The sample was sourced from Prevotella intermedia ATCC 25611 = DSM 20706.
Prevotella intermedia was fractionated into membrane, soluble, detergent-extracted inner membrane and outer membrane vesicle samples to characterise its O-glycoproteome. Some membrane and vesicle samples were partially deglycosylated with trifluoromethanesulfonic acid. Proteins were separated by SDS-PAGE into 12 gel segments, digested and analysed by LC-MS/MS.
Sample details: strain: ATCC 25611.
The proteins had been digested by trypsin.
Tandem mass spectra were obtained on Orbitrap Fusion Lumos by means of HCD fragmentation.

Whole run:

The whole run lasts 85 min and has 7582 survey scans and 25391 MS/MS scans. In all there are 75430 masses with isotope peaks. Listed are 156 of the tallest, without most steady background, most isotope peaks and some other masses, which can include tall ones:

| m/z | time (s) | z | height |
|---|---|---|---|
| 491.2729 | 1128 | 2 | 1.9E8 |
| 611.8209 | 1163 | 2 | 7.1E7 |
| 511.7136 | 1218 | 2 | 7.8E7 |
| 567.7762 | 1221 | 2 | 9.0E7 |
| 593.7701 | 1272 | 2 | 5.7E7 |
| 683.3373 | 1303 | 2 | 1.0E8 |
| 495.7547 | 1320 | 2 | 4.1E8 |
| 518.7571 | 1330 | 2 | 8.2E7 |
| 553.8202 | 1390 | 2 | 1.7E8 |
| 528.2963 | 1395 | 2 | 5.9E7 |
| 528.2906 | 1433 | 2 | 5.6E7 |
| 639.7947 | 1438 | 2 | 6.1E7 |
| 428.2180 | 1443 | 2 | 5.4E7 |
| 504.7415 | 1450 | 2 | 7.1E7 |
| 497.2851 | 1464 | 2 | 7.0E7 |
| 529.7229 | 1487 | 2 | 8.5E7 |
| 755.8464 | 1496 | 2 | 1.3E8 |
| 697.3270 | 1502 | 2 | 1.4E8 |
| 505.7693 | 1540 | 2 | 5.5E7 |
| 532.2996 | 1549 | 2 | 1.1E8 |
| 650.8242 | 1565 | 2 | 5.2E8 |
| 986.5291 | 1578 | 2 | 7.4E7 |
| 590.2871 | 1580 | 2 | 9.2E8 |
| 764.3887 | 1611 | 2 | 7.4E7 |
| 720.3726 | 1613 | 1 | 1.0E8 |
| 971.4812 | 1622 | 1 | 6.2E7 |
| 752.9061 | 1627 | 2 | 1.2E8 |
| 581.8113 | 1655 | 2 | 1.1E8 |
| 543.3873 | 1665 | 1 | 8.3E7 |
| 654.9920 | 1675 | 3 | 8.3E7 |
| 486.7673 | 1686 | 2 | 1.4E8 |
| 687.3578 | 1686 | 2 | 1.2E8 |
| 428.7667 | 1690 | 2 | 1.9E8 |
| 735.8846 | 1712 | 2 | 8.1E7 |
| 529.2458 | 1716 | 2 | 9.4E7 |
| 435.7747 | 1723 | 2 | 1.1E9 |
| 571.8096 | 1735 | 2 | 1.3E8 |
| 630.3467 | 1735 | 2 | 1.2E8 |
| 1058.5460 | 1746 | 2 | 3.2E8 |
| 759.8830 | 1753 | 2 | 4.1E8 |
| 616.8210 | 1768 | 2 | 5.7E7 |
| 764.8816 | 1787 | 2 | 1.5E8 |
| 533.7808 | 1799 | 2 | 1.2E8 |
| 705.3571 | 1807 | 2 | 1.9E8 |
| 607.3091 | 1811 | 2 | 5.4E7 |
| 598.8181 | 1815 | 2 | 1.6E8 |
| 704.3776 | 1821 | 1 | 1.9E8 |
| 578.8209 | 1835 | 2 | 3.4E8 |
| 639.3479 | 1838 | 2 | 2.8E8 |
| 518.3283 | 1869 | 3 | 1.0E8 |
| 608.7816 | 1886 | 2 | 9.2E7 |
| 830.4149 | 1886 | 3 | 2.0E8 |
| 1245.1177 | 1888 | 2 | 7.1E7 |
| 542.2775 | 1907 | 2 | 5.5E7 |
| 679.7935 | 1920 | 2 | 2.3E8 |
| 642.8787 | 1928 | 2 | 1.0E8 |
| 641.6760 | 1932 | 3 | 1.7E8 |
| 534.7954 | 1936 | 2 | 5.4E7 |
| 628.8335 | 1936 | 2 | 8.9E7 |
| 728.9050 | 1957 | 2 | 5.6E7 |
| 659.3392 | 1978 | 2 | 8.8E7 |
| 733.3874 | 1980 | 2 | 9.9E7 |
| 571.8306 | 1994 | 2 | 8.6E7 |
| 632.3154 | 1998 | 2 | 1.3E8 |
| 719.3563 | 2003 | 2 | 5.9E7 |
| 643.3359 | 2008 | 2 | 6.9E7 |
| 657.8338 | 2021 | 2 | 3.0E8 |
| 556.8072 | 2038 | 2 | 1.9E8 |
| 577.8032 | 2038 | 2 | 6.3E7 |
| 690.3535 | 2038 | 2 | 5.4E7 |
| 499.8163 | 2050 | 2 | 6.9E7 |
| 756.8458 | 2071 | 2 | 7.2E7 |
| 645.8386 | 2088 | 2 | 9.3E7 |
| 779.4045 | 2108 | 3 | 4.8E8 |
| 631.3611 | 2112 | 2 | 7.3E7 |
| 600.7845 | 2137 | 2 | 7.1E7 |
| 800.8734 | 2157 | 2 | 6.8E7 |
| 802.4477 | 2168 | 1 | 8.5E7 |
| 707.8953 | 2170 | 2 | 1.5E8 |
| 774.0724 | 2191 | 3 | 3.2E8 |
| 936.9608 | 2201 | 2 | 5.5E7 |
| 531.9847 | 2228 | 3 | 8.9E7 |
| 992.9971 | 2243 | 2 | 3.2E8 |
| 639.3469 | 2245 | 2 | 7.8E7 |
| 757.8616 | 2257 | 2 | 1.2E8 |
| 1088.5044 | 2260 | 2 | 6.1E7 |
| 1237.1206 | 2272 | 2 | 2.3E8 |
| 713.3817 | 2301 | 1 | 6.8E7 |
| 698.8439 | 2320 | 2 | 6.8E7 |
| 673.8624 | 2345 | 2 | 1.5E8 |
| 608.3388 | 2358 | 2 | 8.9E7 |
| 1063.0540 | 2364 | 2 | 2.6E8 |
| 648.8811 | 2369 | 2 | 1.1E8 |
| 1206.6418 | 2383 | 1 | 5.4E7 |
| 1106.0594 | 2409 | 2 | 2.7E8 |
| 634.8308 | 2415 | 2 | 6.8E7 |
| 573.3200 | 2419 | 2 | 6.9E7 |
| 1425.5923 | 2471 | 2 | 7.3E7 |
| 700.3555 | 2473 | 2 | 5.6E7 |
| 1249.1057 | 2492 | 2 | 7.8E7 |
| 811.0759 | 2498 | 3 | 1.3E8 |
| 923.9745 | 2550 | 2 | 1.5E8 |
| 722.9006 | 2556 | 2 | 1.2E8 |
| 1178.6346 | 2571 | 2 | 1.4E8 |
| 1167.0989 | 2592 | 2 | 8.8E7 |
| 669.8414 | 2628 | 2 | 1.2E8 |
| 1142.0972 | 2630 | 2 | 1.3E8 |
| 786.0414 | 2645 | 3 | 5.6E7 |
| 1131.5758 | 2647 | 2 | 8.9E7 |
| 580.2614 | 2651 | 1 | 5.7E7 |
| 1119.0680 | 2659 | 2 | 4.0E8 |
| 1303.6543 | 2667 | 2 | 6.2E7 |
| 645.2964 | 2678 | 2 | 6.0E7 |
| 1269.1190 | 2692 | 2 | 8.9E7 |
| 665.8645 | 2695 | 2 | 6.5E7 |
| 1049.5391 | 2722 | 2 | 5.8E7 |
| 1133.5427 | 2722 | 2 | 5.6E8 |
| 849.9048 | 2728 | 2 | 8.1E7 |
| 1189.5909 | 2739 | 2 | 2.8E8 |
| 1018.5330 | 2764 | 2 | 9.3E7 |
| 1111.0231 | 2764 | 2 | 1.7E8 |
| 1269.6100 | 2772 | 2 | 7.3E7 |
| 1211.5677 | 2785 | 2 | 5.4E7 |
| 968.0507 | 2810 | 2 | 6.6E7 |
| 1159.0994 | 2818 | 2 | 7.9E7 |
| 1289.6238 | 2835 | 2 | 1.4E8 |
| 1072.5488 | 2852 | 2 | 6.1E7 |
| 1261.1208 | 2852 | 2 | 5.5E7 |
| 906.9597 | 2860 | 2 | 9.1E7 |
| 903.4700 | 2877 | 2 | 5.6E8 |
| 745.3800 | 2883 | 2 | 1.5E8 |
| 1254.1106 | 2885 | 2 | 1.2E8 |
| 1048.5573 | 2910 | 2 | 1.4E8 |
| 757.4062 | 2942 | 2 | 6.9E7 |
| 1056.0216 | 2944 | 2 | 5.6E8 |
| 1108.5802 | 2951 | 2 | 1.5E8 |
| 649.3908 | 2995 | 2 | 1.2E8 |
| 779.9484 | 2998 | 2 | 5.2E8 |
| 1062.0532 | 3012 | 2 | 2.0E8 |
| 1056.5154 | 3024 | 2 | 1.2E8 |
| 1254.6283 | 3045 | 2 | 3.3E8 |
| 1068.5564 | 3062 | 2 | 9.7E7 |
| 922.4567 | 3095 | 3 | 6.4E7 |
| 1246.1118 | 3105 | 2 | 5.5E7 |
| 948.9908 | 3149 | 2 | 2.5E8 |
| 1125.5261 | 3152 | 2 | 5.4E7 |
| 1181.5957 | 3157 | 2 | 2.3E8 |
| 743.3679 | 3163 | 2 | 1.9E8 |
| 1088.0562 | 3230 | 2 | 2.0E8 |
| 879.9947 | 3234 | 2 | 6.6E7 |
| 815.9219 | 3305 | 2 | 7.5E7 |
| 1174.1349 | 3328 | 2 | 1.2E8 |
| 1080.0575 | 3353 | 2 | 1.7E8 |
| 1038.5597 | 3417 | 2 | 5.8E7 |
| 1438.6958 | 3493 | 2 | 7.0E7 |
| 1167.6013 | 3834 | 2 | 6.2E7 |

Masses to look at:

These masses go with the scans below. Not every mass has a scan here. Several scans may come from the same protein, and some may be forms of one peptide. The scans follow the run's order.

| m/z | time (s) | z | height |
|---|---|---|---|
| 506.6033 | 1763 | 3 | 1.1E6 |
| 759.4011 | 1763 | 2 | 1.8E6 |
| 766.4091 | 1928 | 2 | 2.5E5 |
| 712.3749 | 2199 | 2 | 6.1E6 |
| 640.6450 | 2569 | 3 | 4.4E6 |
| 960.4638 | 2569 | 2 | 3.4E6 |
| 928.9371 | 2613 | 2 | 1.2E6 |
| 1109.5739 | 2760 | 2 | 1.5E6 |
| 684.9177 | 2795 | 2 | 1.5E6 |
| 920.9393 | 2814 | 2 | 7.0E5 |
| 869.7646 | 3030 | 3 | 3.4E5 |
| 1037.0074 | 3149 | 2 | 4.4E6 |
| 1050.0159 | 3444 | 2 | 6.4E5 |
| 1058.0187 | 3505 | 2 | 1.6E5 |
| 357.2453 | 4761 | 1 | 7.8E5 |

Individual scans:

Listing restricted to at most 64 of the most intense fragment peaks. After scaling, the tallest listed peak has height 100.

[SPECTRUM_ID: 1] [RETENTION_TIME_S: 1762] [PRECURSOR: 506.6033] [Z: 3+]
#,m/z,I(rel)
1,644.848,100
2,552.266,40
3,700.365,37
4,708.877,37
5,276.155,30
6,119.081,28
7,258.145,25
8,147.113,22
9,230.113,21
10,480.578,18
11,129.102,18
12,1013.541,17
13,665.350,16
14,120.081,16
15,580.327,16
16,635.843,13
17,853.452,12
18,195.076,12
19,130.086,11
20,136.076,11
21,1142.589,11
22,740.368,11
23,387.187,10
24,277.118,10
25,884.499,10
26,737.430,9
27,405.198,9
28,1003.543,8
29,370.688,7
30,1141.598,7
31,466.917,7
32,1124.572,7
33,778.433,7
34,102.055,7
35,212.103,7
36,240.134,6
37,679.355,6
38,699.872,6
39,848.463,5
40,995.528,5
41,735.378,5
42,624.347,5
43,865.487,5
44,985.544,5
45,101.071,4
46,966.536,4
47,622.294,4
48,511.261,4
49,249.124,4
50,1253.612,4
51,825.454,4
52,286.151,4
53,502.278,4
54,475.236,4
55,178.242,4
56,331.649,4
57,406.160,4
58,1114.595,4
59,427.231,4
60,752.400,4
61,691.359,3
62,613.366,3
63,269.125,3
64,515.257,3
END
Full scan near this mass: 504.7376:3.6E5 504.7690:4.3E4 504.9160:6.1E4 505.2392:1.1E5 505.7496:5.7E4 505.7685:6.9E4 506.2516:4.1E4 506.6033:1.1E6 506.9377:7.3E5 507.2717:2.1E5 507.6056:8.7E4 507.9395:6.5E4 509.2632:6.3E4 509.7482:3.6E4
Marked peaks: 147.113 [y1 +K] | 276.155 [y2 +E] | 405.198 [y3 +E] | 552.266 [y4 +F] | 665.350 [y5 +I] | 778.433 [y6 +L] | 1003.543 [y8 +PQ] | 502.278 [y8²⁺] | 580.327 [y9²⁺ +R] | 644.848 [y10²⁺ +E] | 708.877 [y11²⁺ +Q] | 230.113 [b2 +TQ] | 515.257 [b4 +ER] | 740.368 [b6 +PQ] | 370.688 [b6²⁺] | 853.452 [b7 +L] | 427.231 [b7²⁺] | 966.536 [b8 +I] | 129.102 [y1-H2O] | 130.086 [y1-NH3] | 258.145 [y2-H2O] | 387.187 [y3-H2O] | 985.544 [y8-H2O] | 635.843 [y10-H2O²⁺] | 699.872 [y11-H2O²⁺] | 700.365 [y11-NH3²⁺] | 212.103 [b2-H2O] | 249.124 [b4-H2O²⁺] | 825.454 [a7] | 277.118 [int(FE)] | 286.151 [int(ER)] | 406.160 [int(FEE)] | 511.261 [int(QERP)] | 101.071 [immonium Q] | 102.055 [immonium E] | 120.081 [immonium F]
Possible peptides:
1. TQERPQLIFEEK: 99%

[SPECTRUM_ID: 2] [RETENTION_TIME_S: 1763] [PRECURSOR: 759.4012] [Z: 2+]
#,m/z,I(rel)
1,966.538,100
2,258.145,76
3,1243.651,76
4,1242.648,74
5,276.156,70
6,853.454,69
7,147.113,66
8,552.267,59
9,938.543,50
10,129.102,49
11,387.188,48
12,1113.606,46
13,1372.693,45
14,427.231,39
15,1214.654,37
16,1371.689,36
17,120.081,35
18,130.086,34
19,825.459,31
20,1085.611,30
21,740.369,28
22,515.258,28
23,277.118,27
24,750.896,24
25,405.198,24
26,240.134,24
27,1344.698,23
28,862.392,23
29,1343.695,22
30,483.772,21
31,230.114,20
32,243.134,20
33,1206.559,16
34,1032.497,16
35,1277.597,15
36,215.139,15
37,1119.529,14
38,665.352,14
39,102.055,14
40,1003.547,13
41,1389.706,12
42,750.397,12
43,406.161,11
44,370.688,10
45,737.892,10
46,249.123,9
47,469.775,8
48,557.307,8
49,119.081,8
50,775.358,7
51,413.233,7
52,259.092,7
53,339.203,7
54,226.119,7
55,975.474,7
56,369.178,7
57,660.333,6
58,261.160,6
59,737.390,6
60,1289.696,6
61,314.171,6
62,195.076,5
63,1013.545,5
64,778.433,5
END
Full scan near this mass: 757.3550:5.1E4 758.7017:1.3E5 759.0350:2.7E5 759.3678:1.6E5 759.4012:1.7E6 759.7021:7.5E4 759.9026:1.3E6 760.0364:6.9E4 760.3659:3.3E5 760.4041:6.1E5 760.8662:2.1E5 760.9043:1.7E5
Same neutral mass as scan 1, at another charge and at about the same time. Shared peaks include scan 1's b8, y1, y2, y3, y4, y5, y6 and y8.
Marked peaks: 147.113 [y1 +K] | 276.156 [y2 +E] | 405.198 [y3 +E] | 552.267 [y4 +F] | 665.352 [y5 +I] | 778.433 [y6 +L] | 1003.547 [y8 +PQ] | 230.114 [b2 +TQ] | 515.258 [b4 +ER] | 740.369 [b6 +PQ] | 370.688 [b6²⁺] | 853.454 [b7 +L] | 427.231 [b7²⁺] | 966.538 [b8 +I] | 483.772 [b8²⁺] | 1113.606 [b9 +F] | 557.307 [b9²⁺] | 1242.648 [b10 +E] | 1371.689 [b11 +E] | 129.102 [y1-H2O] | 130.086 [y1-NH3] | 258.145 [y2-H2O] | 387.188 [y3-H2O] | 825.459 [a7] | 938.543 [a8] | 1085.611 [a9] | 1214.654 [a10] | 1343.695 [a11] | 750.397 [p-H2O²⁺] | 750.896 [p-NH3²⁺] | 226.119 [int(PQ)] | 249.123 [int(FE-CO)] | 259.092 [int(EE)] | 261.160 [int(IF)] | 277.118 [int(FE)] | 339.203 [int(PQL)] | 406.161 [int(FEE)] | 102.055 [immonium E] | 120.081 [immonium F] | 1243.651 [b10+i] | 1344.698 [a11+i] | 1372.693 [b11+i]
Possible peptides:
1. TQERPQLIFEEK: 99%
Probably mixed in: IEASSGLSDEEINR (2+, m/z 760.37): 243.134 [b2] | 314.171 [b3] | 660.333 [y5] | 775.358 [y6] | 862.392 [y7] | 975.474 [y8] | 1032.497 [y9] | 1119.529 [y10] | 1206.559 [y11] | 1277.597 [y12]

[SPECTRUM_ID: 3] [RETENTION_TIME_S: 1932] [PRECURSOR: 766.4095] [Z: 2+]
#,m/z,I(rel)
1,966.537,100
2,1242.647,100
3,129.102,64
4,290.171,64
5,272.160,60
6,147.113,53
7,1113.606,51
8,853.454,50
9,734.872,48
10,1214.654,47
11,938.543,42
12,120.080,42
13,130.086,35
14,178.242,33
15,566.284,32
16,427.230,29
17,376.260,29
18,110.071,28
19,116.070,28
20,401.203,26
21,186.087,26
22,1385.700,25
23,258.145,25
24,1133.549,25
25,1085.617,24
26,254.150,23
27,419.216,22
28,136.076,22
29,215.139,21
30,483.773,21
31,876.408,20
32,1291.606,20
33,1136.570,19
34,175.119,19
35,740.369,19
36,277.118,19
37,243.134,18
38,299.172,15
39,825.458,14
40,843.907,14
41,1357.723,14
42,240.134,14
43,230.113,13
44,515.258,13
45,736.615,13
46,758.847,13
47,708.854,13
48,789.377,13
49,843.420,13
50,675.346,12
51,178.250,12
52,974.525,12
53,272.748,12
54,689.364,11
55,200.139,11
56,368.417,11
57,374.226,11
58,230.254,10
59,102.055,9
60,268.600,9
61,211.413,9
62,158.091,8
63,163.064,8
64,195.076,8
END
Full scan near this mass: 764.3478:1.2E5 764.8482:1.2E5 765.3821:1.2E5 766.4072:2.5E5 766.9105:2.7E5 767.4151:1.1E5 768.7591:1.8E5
Against scan 1, the neutral mass is about 14.02 Da heavier. The peaks in common include that scan's b2, b4, b6, b7, b7²⁺, b8 and y1. Moved by the same mass: that scan's y2 to 290.171, y3 to 419.216, y4 to 566.284.
Marked peaks: 147.113 [y1 +K] | 290.171 [y2 +E(me)] | 419.216 [y3 +E] | 566.284 [y4 +F] | 230.113 [b2 +TQ] | 515.258 [b4 +ER] | 740.369 [b6 +PQ] | 853.454 [b7 +L] | 427.230 [b7²⁺] | 966.537 [b8 +I] | 483.773 [b8²⁺] | 1113.606 [b9 +F] | 1242.647 [b10 +E] | 1385.700 [b11 +E(me)] | 129.102 [y1-H2O] | 130.086 [y1-NH3] | 272.160 [y2-H2O] | 401.203 [y3-H2O] | 825.458 [a7] | 938.543 [a8] | 1085.617 [a9] | 1214.654 [a10] | 277.118 [int(FE)] | 102.055 [immonium E] | 120.080 [immonium F]
Possible peptides:
1. TQERPQLIFEE(me)K: 90%

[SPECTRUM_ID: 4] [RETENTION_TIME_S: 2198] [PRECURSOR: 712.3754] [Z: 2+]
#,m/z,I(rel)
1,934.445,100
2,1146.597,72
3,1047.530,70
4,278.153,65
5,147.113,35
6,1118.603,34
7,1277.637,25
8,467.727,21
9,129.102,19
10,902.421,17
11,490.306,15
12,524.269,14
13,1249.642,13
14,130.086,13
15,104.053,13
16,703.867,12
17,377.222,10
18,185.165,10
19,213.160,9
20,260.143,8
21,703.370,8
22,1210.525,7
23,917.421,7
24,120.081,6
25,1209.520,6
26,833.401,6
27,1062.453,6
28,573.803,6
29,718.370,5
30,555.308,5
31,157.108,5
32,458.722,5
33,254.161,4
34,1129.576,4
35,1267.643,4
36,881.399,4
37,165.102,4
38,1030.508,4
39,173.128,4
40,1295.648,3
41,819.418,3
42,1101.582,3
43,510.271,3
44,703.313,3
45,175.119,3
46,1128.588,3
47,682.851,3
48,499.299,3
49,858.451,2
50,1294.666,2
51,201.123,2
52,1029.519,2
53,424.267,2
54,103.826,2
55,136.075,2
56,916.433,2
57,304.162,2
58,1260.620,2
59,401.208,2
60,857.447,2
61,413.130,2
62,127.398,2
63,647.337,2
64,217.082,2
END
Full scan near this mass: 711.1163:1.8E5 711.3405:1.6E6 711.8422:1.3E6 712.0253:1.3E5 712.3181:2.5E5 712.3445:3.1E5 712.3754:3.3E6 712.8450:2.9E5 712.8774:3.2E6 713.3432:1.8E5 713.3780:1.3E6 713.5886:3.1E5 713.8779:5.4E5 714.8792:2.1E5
Marked peaks: 147.113 [y1 +K] | 278.153 [y2 +M] | 377.222 [y3 +V] | 490.306 [y4 +L] | 1267.643 [y11] | 254.161 [b2 +RP] | 424.267 [b4 +GL] | 555.308 [b5 +M] | 718.370 [b6 +Y] | 819.418 [b7 +T] | 934.445 [b8 +D] | 467.727 [b8²⁺] | 1047.530 [b9 +L] | 524.269 [b9²⁺] | 1146.597 [b10 +V] | 573.803 [b10²⁺] | 1277.637 [b11 +M] | 129.102 [y1-H2O] | 130.086 [y1-NH3] | 260.143 [y2-H2O] | 1249.642 [y11-H2O] | 401.208 [b7-H2O²⁺] | 916.433 [b8-H2O] | 917.421 [b8-NH3] | 458.722 [b8-H2O²⁺] | 1029.519 [b9-H2O] | 1030.508 [b9-NH3] | 1128.588 [b10-H2O] | 1129.576 [b10-NH3] | 1260.620 [b11-NH3] | 1118.603 [a10] | 703.370 [p-H2O²⁺] | 703.867 [p-NH3²⁺] | 185.165 [int(LV-CO)] | 213.160 [int(LV)] | 217.082 [int(TD)] | 104.053 [immonium M] | 136.075 [immonium Y]
Possible peptides:
1. RPGLMYTDLVMK: 99%

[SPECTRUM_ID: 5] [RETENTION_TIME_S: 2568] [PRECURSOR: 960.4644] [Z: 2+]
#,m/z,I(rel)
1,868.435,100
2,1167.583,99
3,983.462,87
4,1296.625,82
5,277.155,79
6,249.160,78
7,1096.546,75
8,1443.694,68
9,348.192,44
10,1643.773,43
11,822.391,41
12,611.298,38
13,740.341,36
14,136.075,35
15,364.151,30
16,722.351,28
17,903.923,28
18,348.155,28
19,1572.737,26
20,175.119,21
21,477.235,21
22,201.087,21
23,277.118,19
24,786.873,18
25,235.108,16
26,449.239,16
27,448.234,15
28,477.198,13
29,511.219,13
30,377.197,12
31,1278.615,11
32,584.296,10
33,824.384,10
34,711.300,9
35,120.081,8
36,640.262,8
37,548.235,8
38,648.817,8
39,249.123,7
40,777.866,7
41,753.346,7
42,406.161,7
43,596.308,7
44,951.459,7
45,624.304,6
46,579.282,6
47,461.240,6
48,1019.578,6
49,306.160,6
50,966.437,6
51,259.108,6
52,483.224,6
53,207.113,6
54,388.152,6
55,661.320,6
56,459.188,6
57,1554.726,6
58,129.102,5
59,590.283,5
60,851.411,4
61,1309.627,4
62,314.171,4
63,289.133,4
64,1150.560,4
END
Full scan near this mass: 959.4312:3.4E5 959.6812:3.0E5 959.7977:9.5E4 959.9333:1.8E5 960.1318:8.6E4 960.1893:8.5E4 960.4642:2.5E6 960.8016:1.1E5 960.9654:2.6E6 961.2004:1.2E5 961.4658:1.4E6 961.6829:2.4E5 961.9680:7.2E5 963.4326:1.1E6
Marked peaks: 175.119 [y1 +R] | 306.160 [y2 +M] | 377.197 [y3 +A] | 448.234 [y4 +A] | 611.298 [y5 +Y] | 740.341 [y6 +E] | 868.435 [y7 +K] | 983.462 [y8 +D] | 1096.546 [y9 +L] | 1167.583 [y10 +A] | 584.296 [y10²⁺] | 1296.625 [y11 +E] | 648.817 [y11²⁺] | 1443.694 [y12 +F] | 722.351 [y12²⁺] | 1572.737 [y13 +E] | 786.873 [y13²⁺] | 1643.773 [y14 +A] | 822.391 [y14²⁺] | 903.923 [y15²⁺ +Y] | 277.155 [b2 +IY] | 348.192 [b3 +A] | 477.235 [b4 +E] | 624.304 [b5 +F] | 753.346 [b6 +E] | 824.384 [b7 +A] | 1309.627 [b11] | 289.133 [y2-NH3] | 851.411 [y7-NH3] | 966.437 [y8-NH3] | 483.224 [y8-H2O²⁺] | 1150.560 [y10-NH3] | 1278.615 [y11-H2O] | 1554.726 [y13-H2O] | 777.866 [y13-H2O²⁺] | 249.160 [a2] | 449.239 [a4] | 596.308 [a5] | 951.459 [p-H2O²⁺] | 201.087 [int(AE)] | 207.113 [int(YA-CO)] | 235.108 [int(YA)] | 249.123 [int(EF-CO)] | 259.108 [int(EF-H2O)] | 277.118 [int(EF)] | 314.171 [int(EAL)] | 348.155 [int(AEF)] | 364.151 [int(YAE)] | 388.152 [int(EFE-H2O)] | 406.161 [int(EFE)] | 461.240 [int(FEAL)] | 477.198 [int(AEFE)] | 511.219 [int(YAEF)] | 120.081 [immonium F] | 136.075 [immonium Y]
Possible peptides:
1. IYAEFEALDKEYAAMR: 99%

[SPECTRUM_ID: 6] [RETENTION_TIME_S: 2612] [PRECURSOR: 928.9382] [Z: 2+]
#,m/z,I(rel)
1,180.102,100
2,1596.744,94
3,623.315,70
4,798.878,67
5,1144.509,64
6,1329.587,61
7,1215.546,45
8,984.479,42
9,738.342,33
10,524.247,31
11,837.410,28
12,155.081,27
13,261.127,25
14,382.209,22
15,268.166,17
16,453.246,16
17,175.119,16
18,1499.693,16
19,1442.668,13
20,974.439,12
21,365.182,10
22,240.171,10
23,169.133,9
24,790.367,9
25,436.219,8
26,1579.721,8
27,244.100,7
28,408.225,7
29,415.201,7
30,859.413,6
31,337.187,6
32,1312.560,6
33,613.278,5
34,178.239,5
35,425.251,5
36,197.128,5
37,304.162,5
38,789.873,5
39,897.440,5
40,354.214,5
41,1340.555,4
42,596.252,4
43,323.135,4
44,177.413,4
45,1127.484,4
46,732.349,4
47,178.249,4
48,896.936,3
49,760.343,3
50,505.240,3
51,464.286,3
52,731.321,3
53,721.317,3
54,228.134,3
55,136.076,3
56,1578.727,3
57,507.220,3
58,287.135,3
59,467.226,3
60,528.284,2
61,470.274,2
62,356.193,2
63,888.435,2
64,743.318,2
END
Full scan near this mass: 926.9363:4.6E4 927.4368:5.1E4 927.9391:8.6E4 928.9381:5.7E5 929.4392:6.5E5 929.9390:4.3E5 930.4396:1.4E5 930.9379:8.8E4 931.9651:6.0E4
Marked peaks: 175.119 [y1 +R] | 304.162 [y2 +E] | 467.226 [y3 +Y] | 524.247 [y4 +G] | 623.315 [y5 +V] | 738.342 [y6 +D] | 837.410 [y7 +V] | 984.479 [y8 +F] | 1144.509 [y9 +C(cam)] | 1215.546 [y10 +A] | 1329.587 [y11 +N] | 1442.668 [y12 +L] | 1499.693 [y13 +G] | 1596.744 [y14 +P] | 798.878 [y14²⁺] | 261.127 [b2 +LM(ox)] | 415.201 [b4 +PG] | 528.284 [b5 +L] | 287.135 [y2-NH3] | 507.220 [y4-NH3] | 721.317 [y6-NH3] | 1127.484 [y9-NH3] | 1312.560 [y11-NH3] | 1578.727 [y14-H2O] | 1579.721 [y14-NH3] | 789.873 [y14-H2O²⁺] | 790.367 [y14-NH3²⁺] | 197.128 [b2-CH4SO] | 464.286 [b5-CH4SO] | 896.936 [p-CH4SO²⁺] | 155.081 [int(PG)] | 228.134 [int(LN)] | 268.166 [int(PGL)] | 356.193 [int(GLNA)] | 382.209 [int(PGLN)] | 453.246 [int(PGLNA)] | 613.278 [int(PGLNAC(cam))] | 136.076 [immonium Y] | 897.440 [p-CH4SO²⁺+i]
Possible peptides:
1. LM(ox)PGLNAC(cam)FVDVGYER: 99%

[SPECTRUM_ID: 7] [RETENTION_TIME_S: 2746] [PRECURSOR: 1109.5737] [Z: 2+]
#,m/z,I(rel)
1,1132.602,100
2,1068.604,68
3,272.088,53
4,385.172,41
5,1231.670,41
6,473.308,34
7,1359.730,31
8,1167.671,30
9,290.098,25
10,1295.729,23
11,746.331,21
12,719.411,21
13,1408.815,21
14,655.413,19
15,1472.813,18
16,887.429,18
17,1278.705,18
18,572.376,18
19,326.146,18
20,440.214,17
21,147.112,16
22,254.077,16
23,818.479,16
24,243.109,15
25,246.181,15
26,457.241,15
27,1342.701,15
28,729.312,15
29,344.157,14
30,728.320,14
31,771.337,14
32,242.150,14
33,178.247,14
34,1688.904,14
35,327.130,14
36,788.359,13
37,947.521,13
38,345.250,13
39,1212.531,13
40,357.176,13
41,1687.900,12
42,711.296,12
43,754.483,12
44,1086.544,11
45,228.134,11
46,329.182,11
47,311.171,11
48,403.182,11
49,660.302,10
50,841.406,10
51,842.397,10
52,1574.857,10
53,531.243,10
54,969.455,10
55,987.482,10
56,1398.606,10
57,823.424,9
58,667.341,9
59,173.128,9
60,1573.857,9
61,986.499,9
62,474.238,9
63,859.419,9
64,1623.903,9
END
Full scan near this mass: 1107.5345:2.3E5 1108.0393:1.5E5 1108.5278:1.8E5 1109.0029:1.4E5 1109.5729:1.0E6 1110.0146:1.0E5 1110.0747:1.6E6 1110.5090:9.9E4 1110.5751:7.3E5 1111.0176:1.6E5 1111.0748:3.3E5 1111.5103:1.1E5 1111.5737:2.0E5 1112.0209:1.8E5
Marked peaks: 147.112 [y1 +K] | 246.181 [y2 +V] | 345.250 [y3 +V] | 473.308 [y4 +Q] | 572.376 [y5 +V] | 719.411 [y6 +M(ox)] | 818.479 [y7 +V] | 947.521 [y8 +E] | 1132.602 [y10 +GQ] | 1231.670 [y11 +V] | 1359.730 [y12 +Q] | 1472.813 [y13 +L] | 1573.857 [y14 +T] | 1687.900 [y15 +N] | 290.098 [b3 +DSS] | 403.182 [b4 +I] | 531.243 [b5 +Q] | 746.331 [b7 +NT] | 859.419 [b8 +L] | 987.482 [b9 +Q] | 1086.544 [b10 +V] | 655.413 [y6-CH4SO] | 754.483 [y7-CH4SO] | 1068.604 [y10-CH4SO] | 1167.671 [y11-CH4SO] | 1295.729 [y12-CH4SO] | 1342.701 [y12-NH3] | 1408.815 [y13-CH4SO] | 1623.903 [y15-CH4SO] | 272.088 [b3-H2O] | 385.172 [b4-H2O] | 728.320 [b7-H2O] | 729.312 [b7-NH3] | 841.406 [b8-H2O] | 969.455 [b9-H2O] | 228.134 [int(QV)] | 242.150 [int(IQ)] | 243.109 [int(QN)] | 311.171 [int(SIQ-H2O)] | 326.146 [int(QNT-H2O)] | 329.182 [int(SIQ)] | 344.157 [int(QNT)] | 357.176 [int(QEV)] | 457.241 [int(IQNT)] | 474.238 [int(VM(ox)VQ)] | 1574.857 [y14+i] | 1688.904 [y15+i]
Possible peptides:
1. DSSIQNTLQVGQEVM(ox)VQVVK: 99%

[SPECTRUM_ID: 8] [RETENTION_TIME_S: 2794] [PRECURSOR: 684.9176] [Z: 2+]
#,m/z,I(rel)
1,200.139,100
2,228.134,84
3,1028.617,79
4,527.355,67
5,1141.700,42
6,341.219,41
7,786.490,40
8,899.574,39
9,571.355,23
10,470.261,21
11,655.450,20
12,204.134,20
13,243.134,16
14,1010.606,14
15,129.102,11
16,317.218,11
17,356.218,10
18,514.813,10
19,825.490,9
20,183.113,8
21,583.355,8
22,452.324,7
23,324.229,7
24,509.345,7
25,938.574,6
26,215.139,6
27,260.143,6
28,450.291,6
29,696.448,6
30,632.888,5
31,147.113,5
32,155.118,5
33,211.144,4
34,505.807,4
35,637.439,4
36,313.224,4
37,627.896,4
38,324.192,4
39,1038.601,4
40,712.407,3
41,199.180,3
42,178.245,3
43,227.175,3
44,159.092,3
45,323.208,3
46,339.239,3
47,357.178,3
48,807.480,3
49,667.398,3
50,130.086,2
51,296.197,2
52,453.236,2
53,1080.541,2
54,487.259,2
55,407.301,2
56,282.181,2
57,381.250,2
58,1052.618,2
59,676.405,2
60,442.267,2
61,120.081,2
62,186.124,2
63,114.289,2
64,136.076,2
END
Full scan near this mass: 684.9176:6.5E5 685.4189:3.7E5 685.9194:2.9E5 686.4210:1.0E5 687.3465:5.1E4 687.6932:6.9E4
Marked peaks: 147.113 [y1 +K] | 204.134 [y2 +G] | 317.218 [y3 +L] | 527.355 [y5 +PL] | 655.450 [y6 +K] | 786.490 [y7 +M] | 899.574 [y8 +I] | 450.291 [y8²⁺] | 1028.617 [y9 +E] | 514.813 [y9²⁺] | 1141.700 [y10 +I] | 571.355 [y10²⁺] | 627.896 [y11²⁺ +L] | 228.134 [b2 +NL] | 341.219 [b3 +I] | 470.261 [b4 +E] | 1052.618 [b9] | 129.102 [y1-H2O] | 130.086 [y1-NH3] | 186.124 [y2-H2O] | 1010.606 [y9-H2O] | 505.807 [y9-H2O²⁺] | 323.208 [b3-H2O] | 324.192 [b3-NH3] | 453.236 [b4-NH3] | 200.139 [a2] | 313.224 [a3] | 442.267 [a4] | 676.405 [p-NH3²⁺] | 199.180 [int(LI-CO)] | 211.144 [int(PL)] | 215.139 [int(IE-CO)] | 227.175 [int(LI)] | 243.134 [int(IE)] | 260.143 [int(MK)] | 324.229 [int(PLL)] | 339.239 [int(KPL)] | 356.218 [int(LIE)] | 381.250 [int(PLLG)] | 452.324 [int(KPLL)] | 487.259 [int(IEIM)]
Possible peptides:
1. NLIEIMKPLLGK: 99%

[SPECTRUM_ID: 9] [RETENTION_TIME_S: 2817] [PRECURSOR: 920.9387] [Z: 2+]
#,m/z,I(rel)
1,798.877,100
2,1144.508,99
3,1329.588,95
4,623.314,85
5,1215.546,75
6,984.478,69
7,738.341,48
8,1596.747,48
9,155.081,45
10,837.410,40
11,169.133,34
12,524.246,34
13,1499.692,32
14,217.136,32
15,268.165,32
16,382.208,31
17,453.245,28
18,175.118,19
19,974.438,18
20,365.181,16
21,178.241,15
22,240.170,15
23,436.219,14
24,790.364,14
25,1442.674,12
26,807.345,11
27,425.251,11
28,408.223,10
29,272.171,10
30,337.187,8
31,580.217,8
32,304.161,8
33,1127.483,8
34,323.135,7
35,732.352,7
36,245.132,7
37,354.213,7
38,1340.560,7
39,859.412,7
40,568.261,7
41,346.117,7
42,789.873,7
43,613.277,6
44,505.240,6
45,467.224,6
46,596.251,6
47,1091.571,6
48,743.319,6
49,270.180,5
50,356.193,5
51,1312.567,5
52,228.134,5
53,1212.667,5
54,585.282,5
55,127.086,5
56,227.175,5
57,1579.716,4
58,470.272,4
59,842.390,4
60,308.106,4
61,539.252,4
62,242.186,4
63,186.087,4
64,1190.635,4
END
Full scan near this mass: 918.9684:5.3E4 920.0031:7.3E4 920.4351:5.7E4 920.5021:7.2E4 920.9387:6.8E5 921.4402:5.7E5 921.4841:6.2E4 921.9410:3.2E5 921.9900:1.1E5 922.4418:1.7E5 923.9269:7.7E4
Compared with scan 6, the neutral mass is about 16.00 Da lighter. Recurring here: scan 6's y8, y9, y10, y11, y12, y13, y14 and y14²⁺. Shifted by that mass: that scan's b2 to 245.132.
Marked peaks: 175.118 [y1 +R] | 304.161 [y2 +E] | 467.224 [y3 +Y] | 524.246 [y4 +G] | 623.314 [y5 +V] | 738.341 [y6 +D] | 837.410 [y7 +V] | 984.478 [y8 +F] | 1144.508 [y9 +C(cam)] | 1215.546 [y10 +A] | 1329.588 [y11 +N] | 1442.674 [y12 +L] | 1499.692 [y13 +G] | 1596.747 [y14 +P] | 798.877 [y14²⁺] | 245.132 [b2 +LM] | 1127.483 [y9-NH3] | 1312.567 [y11-NH3] | 1579.716 [y14-NH3] | 789.873 [y14-H2O²⁺] | 790.364 [y14-NH3²⁺] | 217.136 [a2] | 127.086 [int(PG-CO)] | 155.081 [int(PG)] | 186.087 [int(NA)] | 228.134 [int(LN)] | 268.165 [int(PGL)] | 308.106 [int(C(cam)F)] | 346.117 [int(NAC(cam))] | 356.193 [int(GLNA)] | 382.208 [int(PGLN)] | 453.245 [int(PGLNA)] | 613.277 [int(PGLNAC(cam))]
Possible peptides:
1. LMPGLNAC(cam)FVDVGYER: 99%

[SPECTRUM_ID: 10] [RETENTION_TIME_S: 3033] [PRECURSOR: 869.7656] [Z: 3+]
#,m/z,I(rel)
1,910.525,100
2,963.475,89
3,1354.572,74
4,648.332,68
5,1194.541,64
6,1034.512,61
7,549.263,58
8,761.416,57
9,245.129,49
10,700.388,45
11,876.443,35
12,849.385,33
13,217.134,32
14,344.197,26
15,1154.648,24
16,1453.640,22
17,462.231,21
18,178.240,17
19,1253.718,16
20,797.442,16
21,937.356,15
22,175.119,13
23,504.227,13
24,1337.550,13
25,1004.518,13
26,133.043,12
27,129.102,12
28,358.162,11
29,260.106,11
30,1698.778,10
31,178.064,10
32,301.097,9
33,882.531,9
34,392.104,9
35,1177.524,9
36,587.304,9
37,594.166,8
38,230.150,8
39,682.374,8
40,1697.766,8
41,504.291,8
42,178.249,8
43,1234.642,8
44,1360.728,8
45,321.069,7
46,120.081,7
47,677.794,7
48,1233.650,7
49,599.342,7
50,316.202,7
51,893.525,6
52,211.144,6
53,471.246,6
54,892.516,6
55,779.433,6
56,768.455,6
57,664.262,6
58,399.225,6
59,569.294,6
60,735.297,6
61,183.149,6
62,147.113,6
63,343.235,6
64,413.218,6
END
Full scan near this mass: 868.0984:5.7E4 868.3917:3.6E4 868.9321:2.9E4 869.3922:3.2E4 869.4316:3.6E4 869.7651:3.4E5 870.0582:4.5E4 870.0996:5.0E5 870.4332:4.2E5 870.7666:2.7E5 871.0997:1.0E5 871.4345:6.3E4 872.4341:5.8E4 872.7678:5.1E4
Marked peaks: 175.119 [y1 +R] | 462.231 [y4 +GTE] | 549.263 [y5 +S] | 648.332 [y6 +V] | 761.416 [y7 +I] | 876.443 [y8 +D] | 963.475 [y9 +S] | 1034.512 [y10 +A] | 1194.541 [y11 +C(cam)] | 1354.572 [y12 +C(cam)] | 677.794 [y12²⁺] | 1453.640 [y13 +V] | 1697.766 [y15 +PF] | 849.385 [y15²⁺] | 230.150 [b2 +TK] | 343.235 [b3 +I] | 587.304 [b5 +ED] | 700.388 [b6 +L] | 797.442 [b7 +P] | 399.225 [b7²⁺] | 910.525 [b8 +I] | 504.291 [b9²⁺ +P] | 1154.648 [b10 +F] | 1253.718 [b11 +V] | 1177.524 [y11-NH3] | 1337.550 [y12-NH3] | 569.294 [b5-H2O] | 682.374 [b6-H2O] | 779.433 [b7-H2O] | 892.516 [b8-H2O] | 882.531 [a8] | 183.149 [int(LP-CO)] | 211.144 [int(LP)] | 217.134 [int(PF-CO)] | 245.129 [int(PF)] | 260.106 [int(VC(cam))] | 321.069 [int(C(cam)C(cam))] | 344.197 [int(PFV)] | 358.162 [int(IED)] | 392.104 [int(C(cam)C(cam)A)] | 471.246 [int(IEDL)] | 504.227 [int(PFVC(cam))] | 664.262 [int(PFVC(cam)C(cam))] | 735.297 [int(PFVC(cam)C(cam)A)] | 120.081 [immonium F] | 133.043 [immonium C(cam)] | 893.525 [b8-H2O+i] | 1698.778 [y15+i]
Possible peptides:
1. TKIEDLPIPFVC(cam)C(cam)ASDIVSGTER: 99%

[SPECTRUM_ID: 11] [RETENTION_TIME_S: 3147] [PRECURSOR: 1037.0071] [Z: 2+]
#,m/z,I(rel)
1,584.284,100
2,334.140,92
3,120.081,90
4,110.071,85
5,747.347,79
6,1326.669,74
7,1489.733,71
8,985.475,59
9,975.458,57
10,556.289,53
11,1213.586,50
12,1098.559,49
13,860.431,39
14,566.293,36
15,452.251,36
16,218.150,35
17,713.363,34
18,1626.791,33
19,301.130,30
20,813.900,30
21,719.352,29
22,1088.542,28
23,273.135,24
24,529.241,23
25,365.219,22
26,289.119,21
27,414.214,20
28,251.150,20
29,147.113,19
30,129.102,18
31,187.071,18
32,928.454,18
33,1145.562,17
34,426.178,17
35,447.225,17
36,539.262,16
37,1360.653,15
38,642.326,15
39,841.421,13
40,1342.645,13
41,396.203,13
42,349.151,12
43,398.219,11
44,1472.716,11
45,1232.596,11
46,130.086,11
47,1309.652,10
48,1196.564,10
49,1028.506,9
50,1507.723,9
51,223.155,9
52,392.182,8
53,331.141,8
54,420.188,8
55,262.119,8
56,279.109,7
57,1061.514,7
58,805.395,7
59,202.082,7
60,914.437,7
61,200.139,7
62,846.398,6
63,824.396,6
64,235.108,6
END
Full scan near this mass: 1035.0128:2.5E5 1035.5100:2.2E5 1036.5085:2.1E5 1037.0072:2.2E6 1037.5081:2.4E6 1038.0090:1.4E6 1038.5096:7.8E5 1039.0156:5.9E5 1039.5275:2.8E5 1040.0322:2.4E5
Marked peaks: 147.113 [y1 +K] | 218.150 [y2 +A] | 365.219 [y3 +F] | 452.251 [y4 +S] | 566.293 [y5 +N] | 713.363 [y6 +F] | 841.421 [y7 +Q] | 928.454 [y8 +S] | 985.475 [y9 +G] | 1098.559 [y10 +L] | 1213.586 [y11 +D] | 1326.669 [y12 +L] | 1489.733 [y13 +Y] | 1626.791 [y14 +H] | 813.900 [y14²⁺] | 187.071 [b2 +DA] | 334.140 [b3 +F] | 447.225 [b4 +L] | 584.284 [b5 +H] | 747.347 [b6 +Y] | 860.431 [b7 +L] | 975.458 [b8 +D] | 1088.542 [b9 +L] | 1145.562 [b10 +G] | 1232.596 [b11 +S] | 1360.653 [b12 +Q] | 1507.723 [b13 +F] | 129.102 [y1-H2O] | 130.086 [y1-NH3] | 200.139 [y2-H2O] | 824.396 [y7-NH3] | 1196.564 [y11-NH3] | 1309.652 [y12-NH3] | 1472.716 [y13-NH3] | 1342.645 [b12-H2O] | 846.398 [b15-NH3²⁺] | 556.289 [a5] | 719.352 [a6] | 202.082 [int(NS)] | 223.155 [int(LH-CO)] | 235.108 [int(SF)] | 251.150 [int(LH)] | 262.119 [int(FN)] | 273.135 [int(HY-CO)] | 301.130 [int(HY)] | 331.141 [int(FNS-H2O)] | 349.151 [int(FNS)] | 392.182 [int(YLD)] | 398.219 [int(FLH)] | 414.214 [int(LHY)] | 420.188 [int(GSQF)] | 529.241 [int(HYLD)] | 110.071 [immonium H] | 120.081 [immonium F]
Possible peptides:
1. DAFLHYLDLGSQFNSFAK: 99%

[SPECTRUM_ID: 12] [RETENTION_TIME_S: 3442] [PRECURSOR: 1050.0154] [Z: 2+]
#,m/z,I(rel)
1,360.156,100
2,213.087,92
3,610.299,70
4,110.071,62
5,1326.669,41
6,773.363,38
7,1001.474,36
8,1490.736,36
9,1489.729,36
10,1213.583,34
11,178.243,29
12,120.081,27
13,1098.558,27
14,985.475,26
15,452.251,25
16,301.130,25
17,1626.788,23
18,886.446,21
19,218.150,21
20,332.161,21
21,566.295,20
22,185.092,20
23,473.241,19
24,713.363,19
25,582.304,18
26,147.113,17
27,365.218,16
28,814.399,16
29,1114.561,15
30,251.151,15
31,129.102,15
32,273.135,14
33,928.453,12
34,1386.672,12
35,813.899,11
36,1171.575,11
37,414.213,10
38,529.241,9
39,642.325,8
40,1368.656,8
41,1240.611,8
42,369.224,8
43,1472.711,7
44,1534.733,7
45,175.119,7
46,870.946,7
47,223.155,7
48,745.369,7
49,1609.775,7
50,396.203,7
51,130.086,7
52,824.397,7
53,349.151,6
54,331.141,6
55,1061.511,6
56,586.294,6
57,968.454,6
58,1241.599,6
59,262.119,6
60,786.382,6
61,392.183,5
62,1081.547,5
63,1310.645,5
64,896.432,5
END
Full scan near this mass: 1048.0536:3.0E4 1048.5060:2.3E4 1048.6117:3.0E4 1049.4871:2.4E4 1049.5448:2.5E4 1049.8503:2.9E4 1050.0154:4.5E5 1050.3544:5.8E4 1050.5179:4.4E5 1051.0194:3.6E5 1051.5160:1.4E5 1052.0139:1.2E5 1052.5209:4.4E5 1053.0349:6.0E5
Relative to scan 11, this peptide measures about 26.02 Da heavier. Recurring here: that scan's y8, y9, y10, y11, y12, y13, y14 and y14²⁺. Shifted by that mass: that scan's b2 to 213.087, b3 to 360.156, b4 to 473.241, b5 to 610.299, b6 to 773.363.
Marked peaks: 147.113 [y1 +K] | 218.150 [y2 +A] | 365.218 [y3 +F] | 452.251 [y4 +S] | 566.295 [y5 +N] | 713.363 [y6 +F] | 928.453 [y8 +SQ] | 985.475 [y9 +G] | 1098.558 [y10 +L] | 1213.583 [y11 +D] | 1326.669 [y12 +L] | 1489.729 [y13 +Y] | 745.369 [y13²⁺] | 1626.788 [y14 +H] | 813.899 [y14²⁺] | 213.087 [b2 +(+26)-DA] | 360.156 [b3 +F] | 473.241 [b4 +L] | 610.299 [b5 +H] | 773.363 [b6 +Y] | 886.446 [b7 +L] | 1001.474 [b8 +D] | 1114.561 [b9 +L] | 1171.575 [b10 +G] | 586.294 [b10²⁺] | 1386.672 [b12 +SQ] | 824.397 [b14²⁺ +FN] | 129.102 [y1-H2O] | 130.086 [y1-NH3] | 968.454 [y9-NH3] | 1472.711 [y13-NH3] | 1609.775 [y14-NH3] | 1240.611 [b11-H2O] | 1368.656 [b12-H2O] | 185.092 [a2] | 332.161 [a3] | 582.304 [a5] | 223.155 [int(LH-CO)] | 251.151 [int(LH)] | 262.119 [int(FN)] | 273.135 [int(HY-CO)] | 301.130 [int(HY)] | 331.141 [int(FNS-H2O)] | 349.151 [int(FNS)] | 392.183 [int(YLD)] | 414.213 [int(LHY)] | 529.241 [int(HYLD)] | 110.071 [immonium H] | 120.081 [immonium F] | 814.399 [y14²⁺+i] | 1490.736 [y13+i]
Possible peptides:
1. (+26)-DAFLHYLDLGSQFNSFAK: 80%

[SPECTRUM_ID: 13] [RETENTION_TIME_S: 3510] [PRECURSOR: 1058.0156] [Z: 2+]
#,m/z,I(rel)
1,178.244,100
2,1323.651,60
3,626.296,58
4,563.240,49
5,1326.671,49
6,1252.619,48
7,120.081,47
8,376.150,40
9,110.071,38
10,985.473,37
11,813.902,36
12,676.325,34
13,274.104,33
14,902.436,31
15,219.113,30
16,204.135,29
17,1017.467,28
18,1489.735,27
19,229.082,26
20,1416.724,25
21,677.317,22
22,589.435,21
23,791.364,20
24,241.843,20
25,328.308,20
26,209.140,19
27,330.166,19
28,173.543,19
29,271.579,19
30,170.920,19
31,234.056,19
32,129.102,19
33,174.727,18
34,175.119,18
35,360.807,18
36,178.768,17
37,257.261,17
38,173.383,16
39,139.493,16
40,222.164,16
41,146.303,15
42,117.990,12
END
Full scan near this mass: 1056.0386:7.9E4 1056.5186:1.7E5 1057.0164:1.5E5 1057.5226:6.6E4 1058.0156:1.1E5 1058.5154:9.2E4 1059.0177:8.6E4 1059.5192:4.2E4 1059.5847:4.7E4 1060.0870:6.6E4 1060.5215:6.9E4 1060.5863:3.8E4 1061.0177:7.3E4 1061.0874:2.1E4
Marked peaks: 985.473 [y9] | 1326.671 [y12 +LDL] | 1489.735 [y13 +Y] | 813.902 [y14²⁺ +H] | 229.082 [b2 +(ac)-DA] | 376.150 [b3 +F] | 626.296 [b5 +LH] | 902.436 [b7 +YL] | 1017.467 [b8 +D] | 129.102 [y1-H2O] | 110.071 [immonium H] | 120.081 [immonium F]
Possible peptides:
1. (ac)-DAFLHYLDLGSQFNSFAK: 30%

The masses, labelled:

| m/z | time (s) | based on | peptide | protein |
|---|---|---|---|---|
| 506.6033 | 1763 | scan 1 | TQERPQLIFEEK | Ribonuclease E/G (A0A2M8TLG5) |
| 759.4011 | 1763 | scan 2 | TQERPQLIFEEK | Ribonuclease E/G (A0A2M8TLG5) |
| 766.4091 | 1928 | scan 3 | TQERPQLIFEE(me)K | Ribonuclease E/G (A0A2M8TLG5) |
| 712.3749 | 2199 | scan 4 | RPGLMYTDLVMK | Thioredoxin (A0A2G8I5H5) |
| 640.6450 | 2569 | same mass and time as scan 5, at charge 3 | IYAEFEALDKEYAAMR | Thioredoxin (A0A2G8I5H5) |
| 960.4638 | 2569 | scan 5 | IYAEFEALDKEYAAMR | Thioredoxin (A0A2G8I5H5) |
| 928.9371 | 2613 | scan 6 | LM(ox)PGLNAC(cam)FVDVGYER | Ribonuclease E/G (A0A2M8TLG5) |
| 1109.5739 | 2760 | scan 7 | DSSIQNTLQVGQEVM(ox)VQVVK | Ribonuclease E/G (A0A2M8TLG5) |
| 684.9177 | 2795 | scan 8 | NLIEIMKPLLGK | Patatin (A0A2G8ID66) |
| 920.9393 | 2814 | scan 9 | LMPGLNAC(cam)FVDVGYER | Ribonuclease E/G (A0A2M8TLG5) |
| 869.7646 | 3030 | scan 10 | TKIEDLPIPFVC(cam)C(cam)ASDIVSGTER | Patatin (A0A2G8ID66) |
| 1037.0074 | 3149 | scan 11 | DAFLHYLDLGSQFNSFAK | Ribonuclease E/G (A0A2M8TLG5) |
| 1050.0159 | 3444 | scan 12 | (+26)-DAFLHYLDLGSQFNSFAK (uncertain) | Ribonuclease E/G (A0A2M8TLG5), if the peptide is right |
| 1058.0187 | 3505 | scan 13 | (ac)-DAFLHYLDLGSQFNSFAK (only a guess) | Ribonuclease E/G (A0A2M8TLG5), if the peptide is right |
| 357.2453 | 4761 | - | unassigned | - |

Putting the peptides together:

- Scans 1, 2, 3, 6, 7, 9 and 11: 4 peptides of Ribonuclease E/G (CTM59_01090, A0A2M8TLG5). These scans cover residues 49-82, 109-128 and 222-233 of its 523 residues. Scans 12 and 13 may belong here too.
- Scans 4 and 5: 2 peptides of Thioredoxin (CTI16_06425, A0A2G8I5H5). These scans cover residues 34-49 and 141-152 of its 280 residues.
- Scans 8 and 10: 2 peptides of Patatin (CTI18_09220, A0A2G8ID66). These scans cover residues 105-139 of its 305 residues.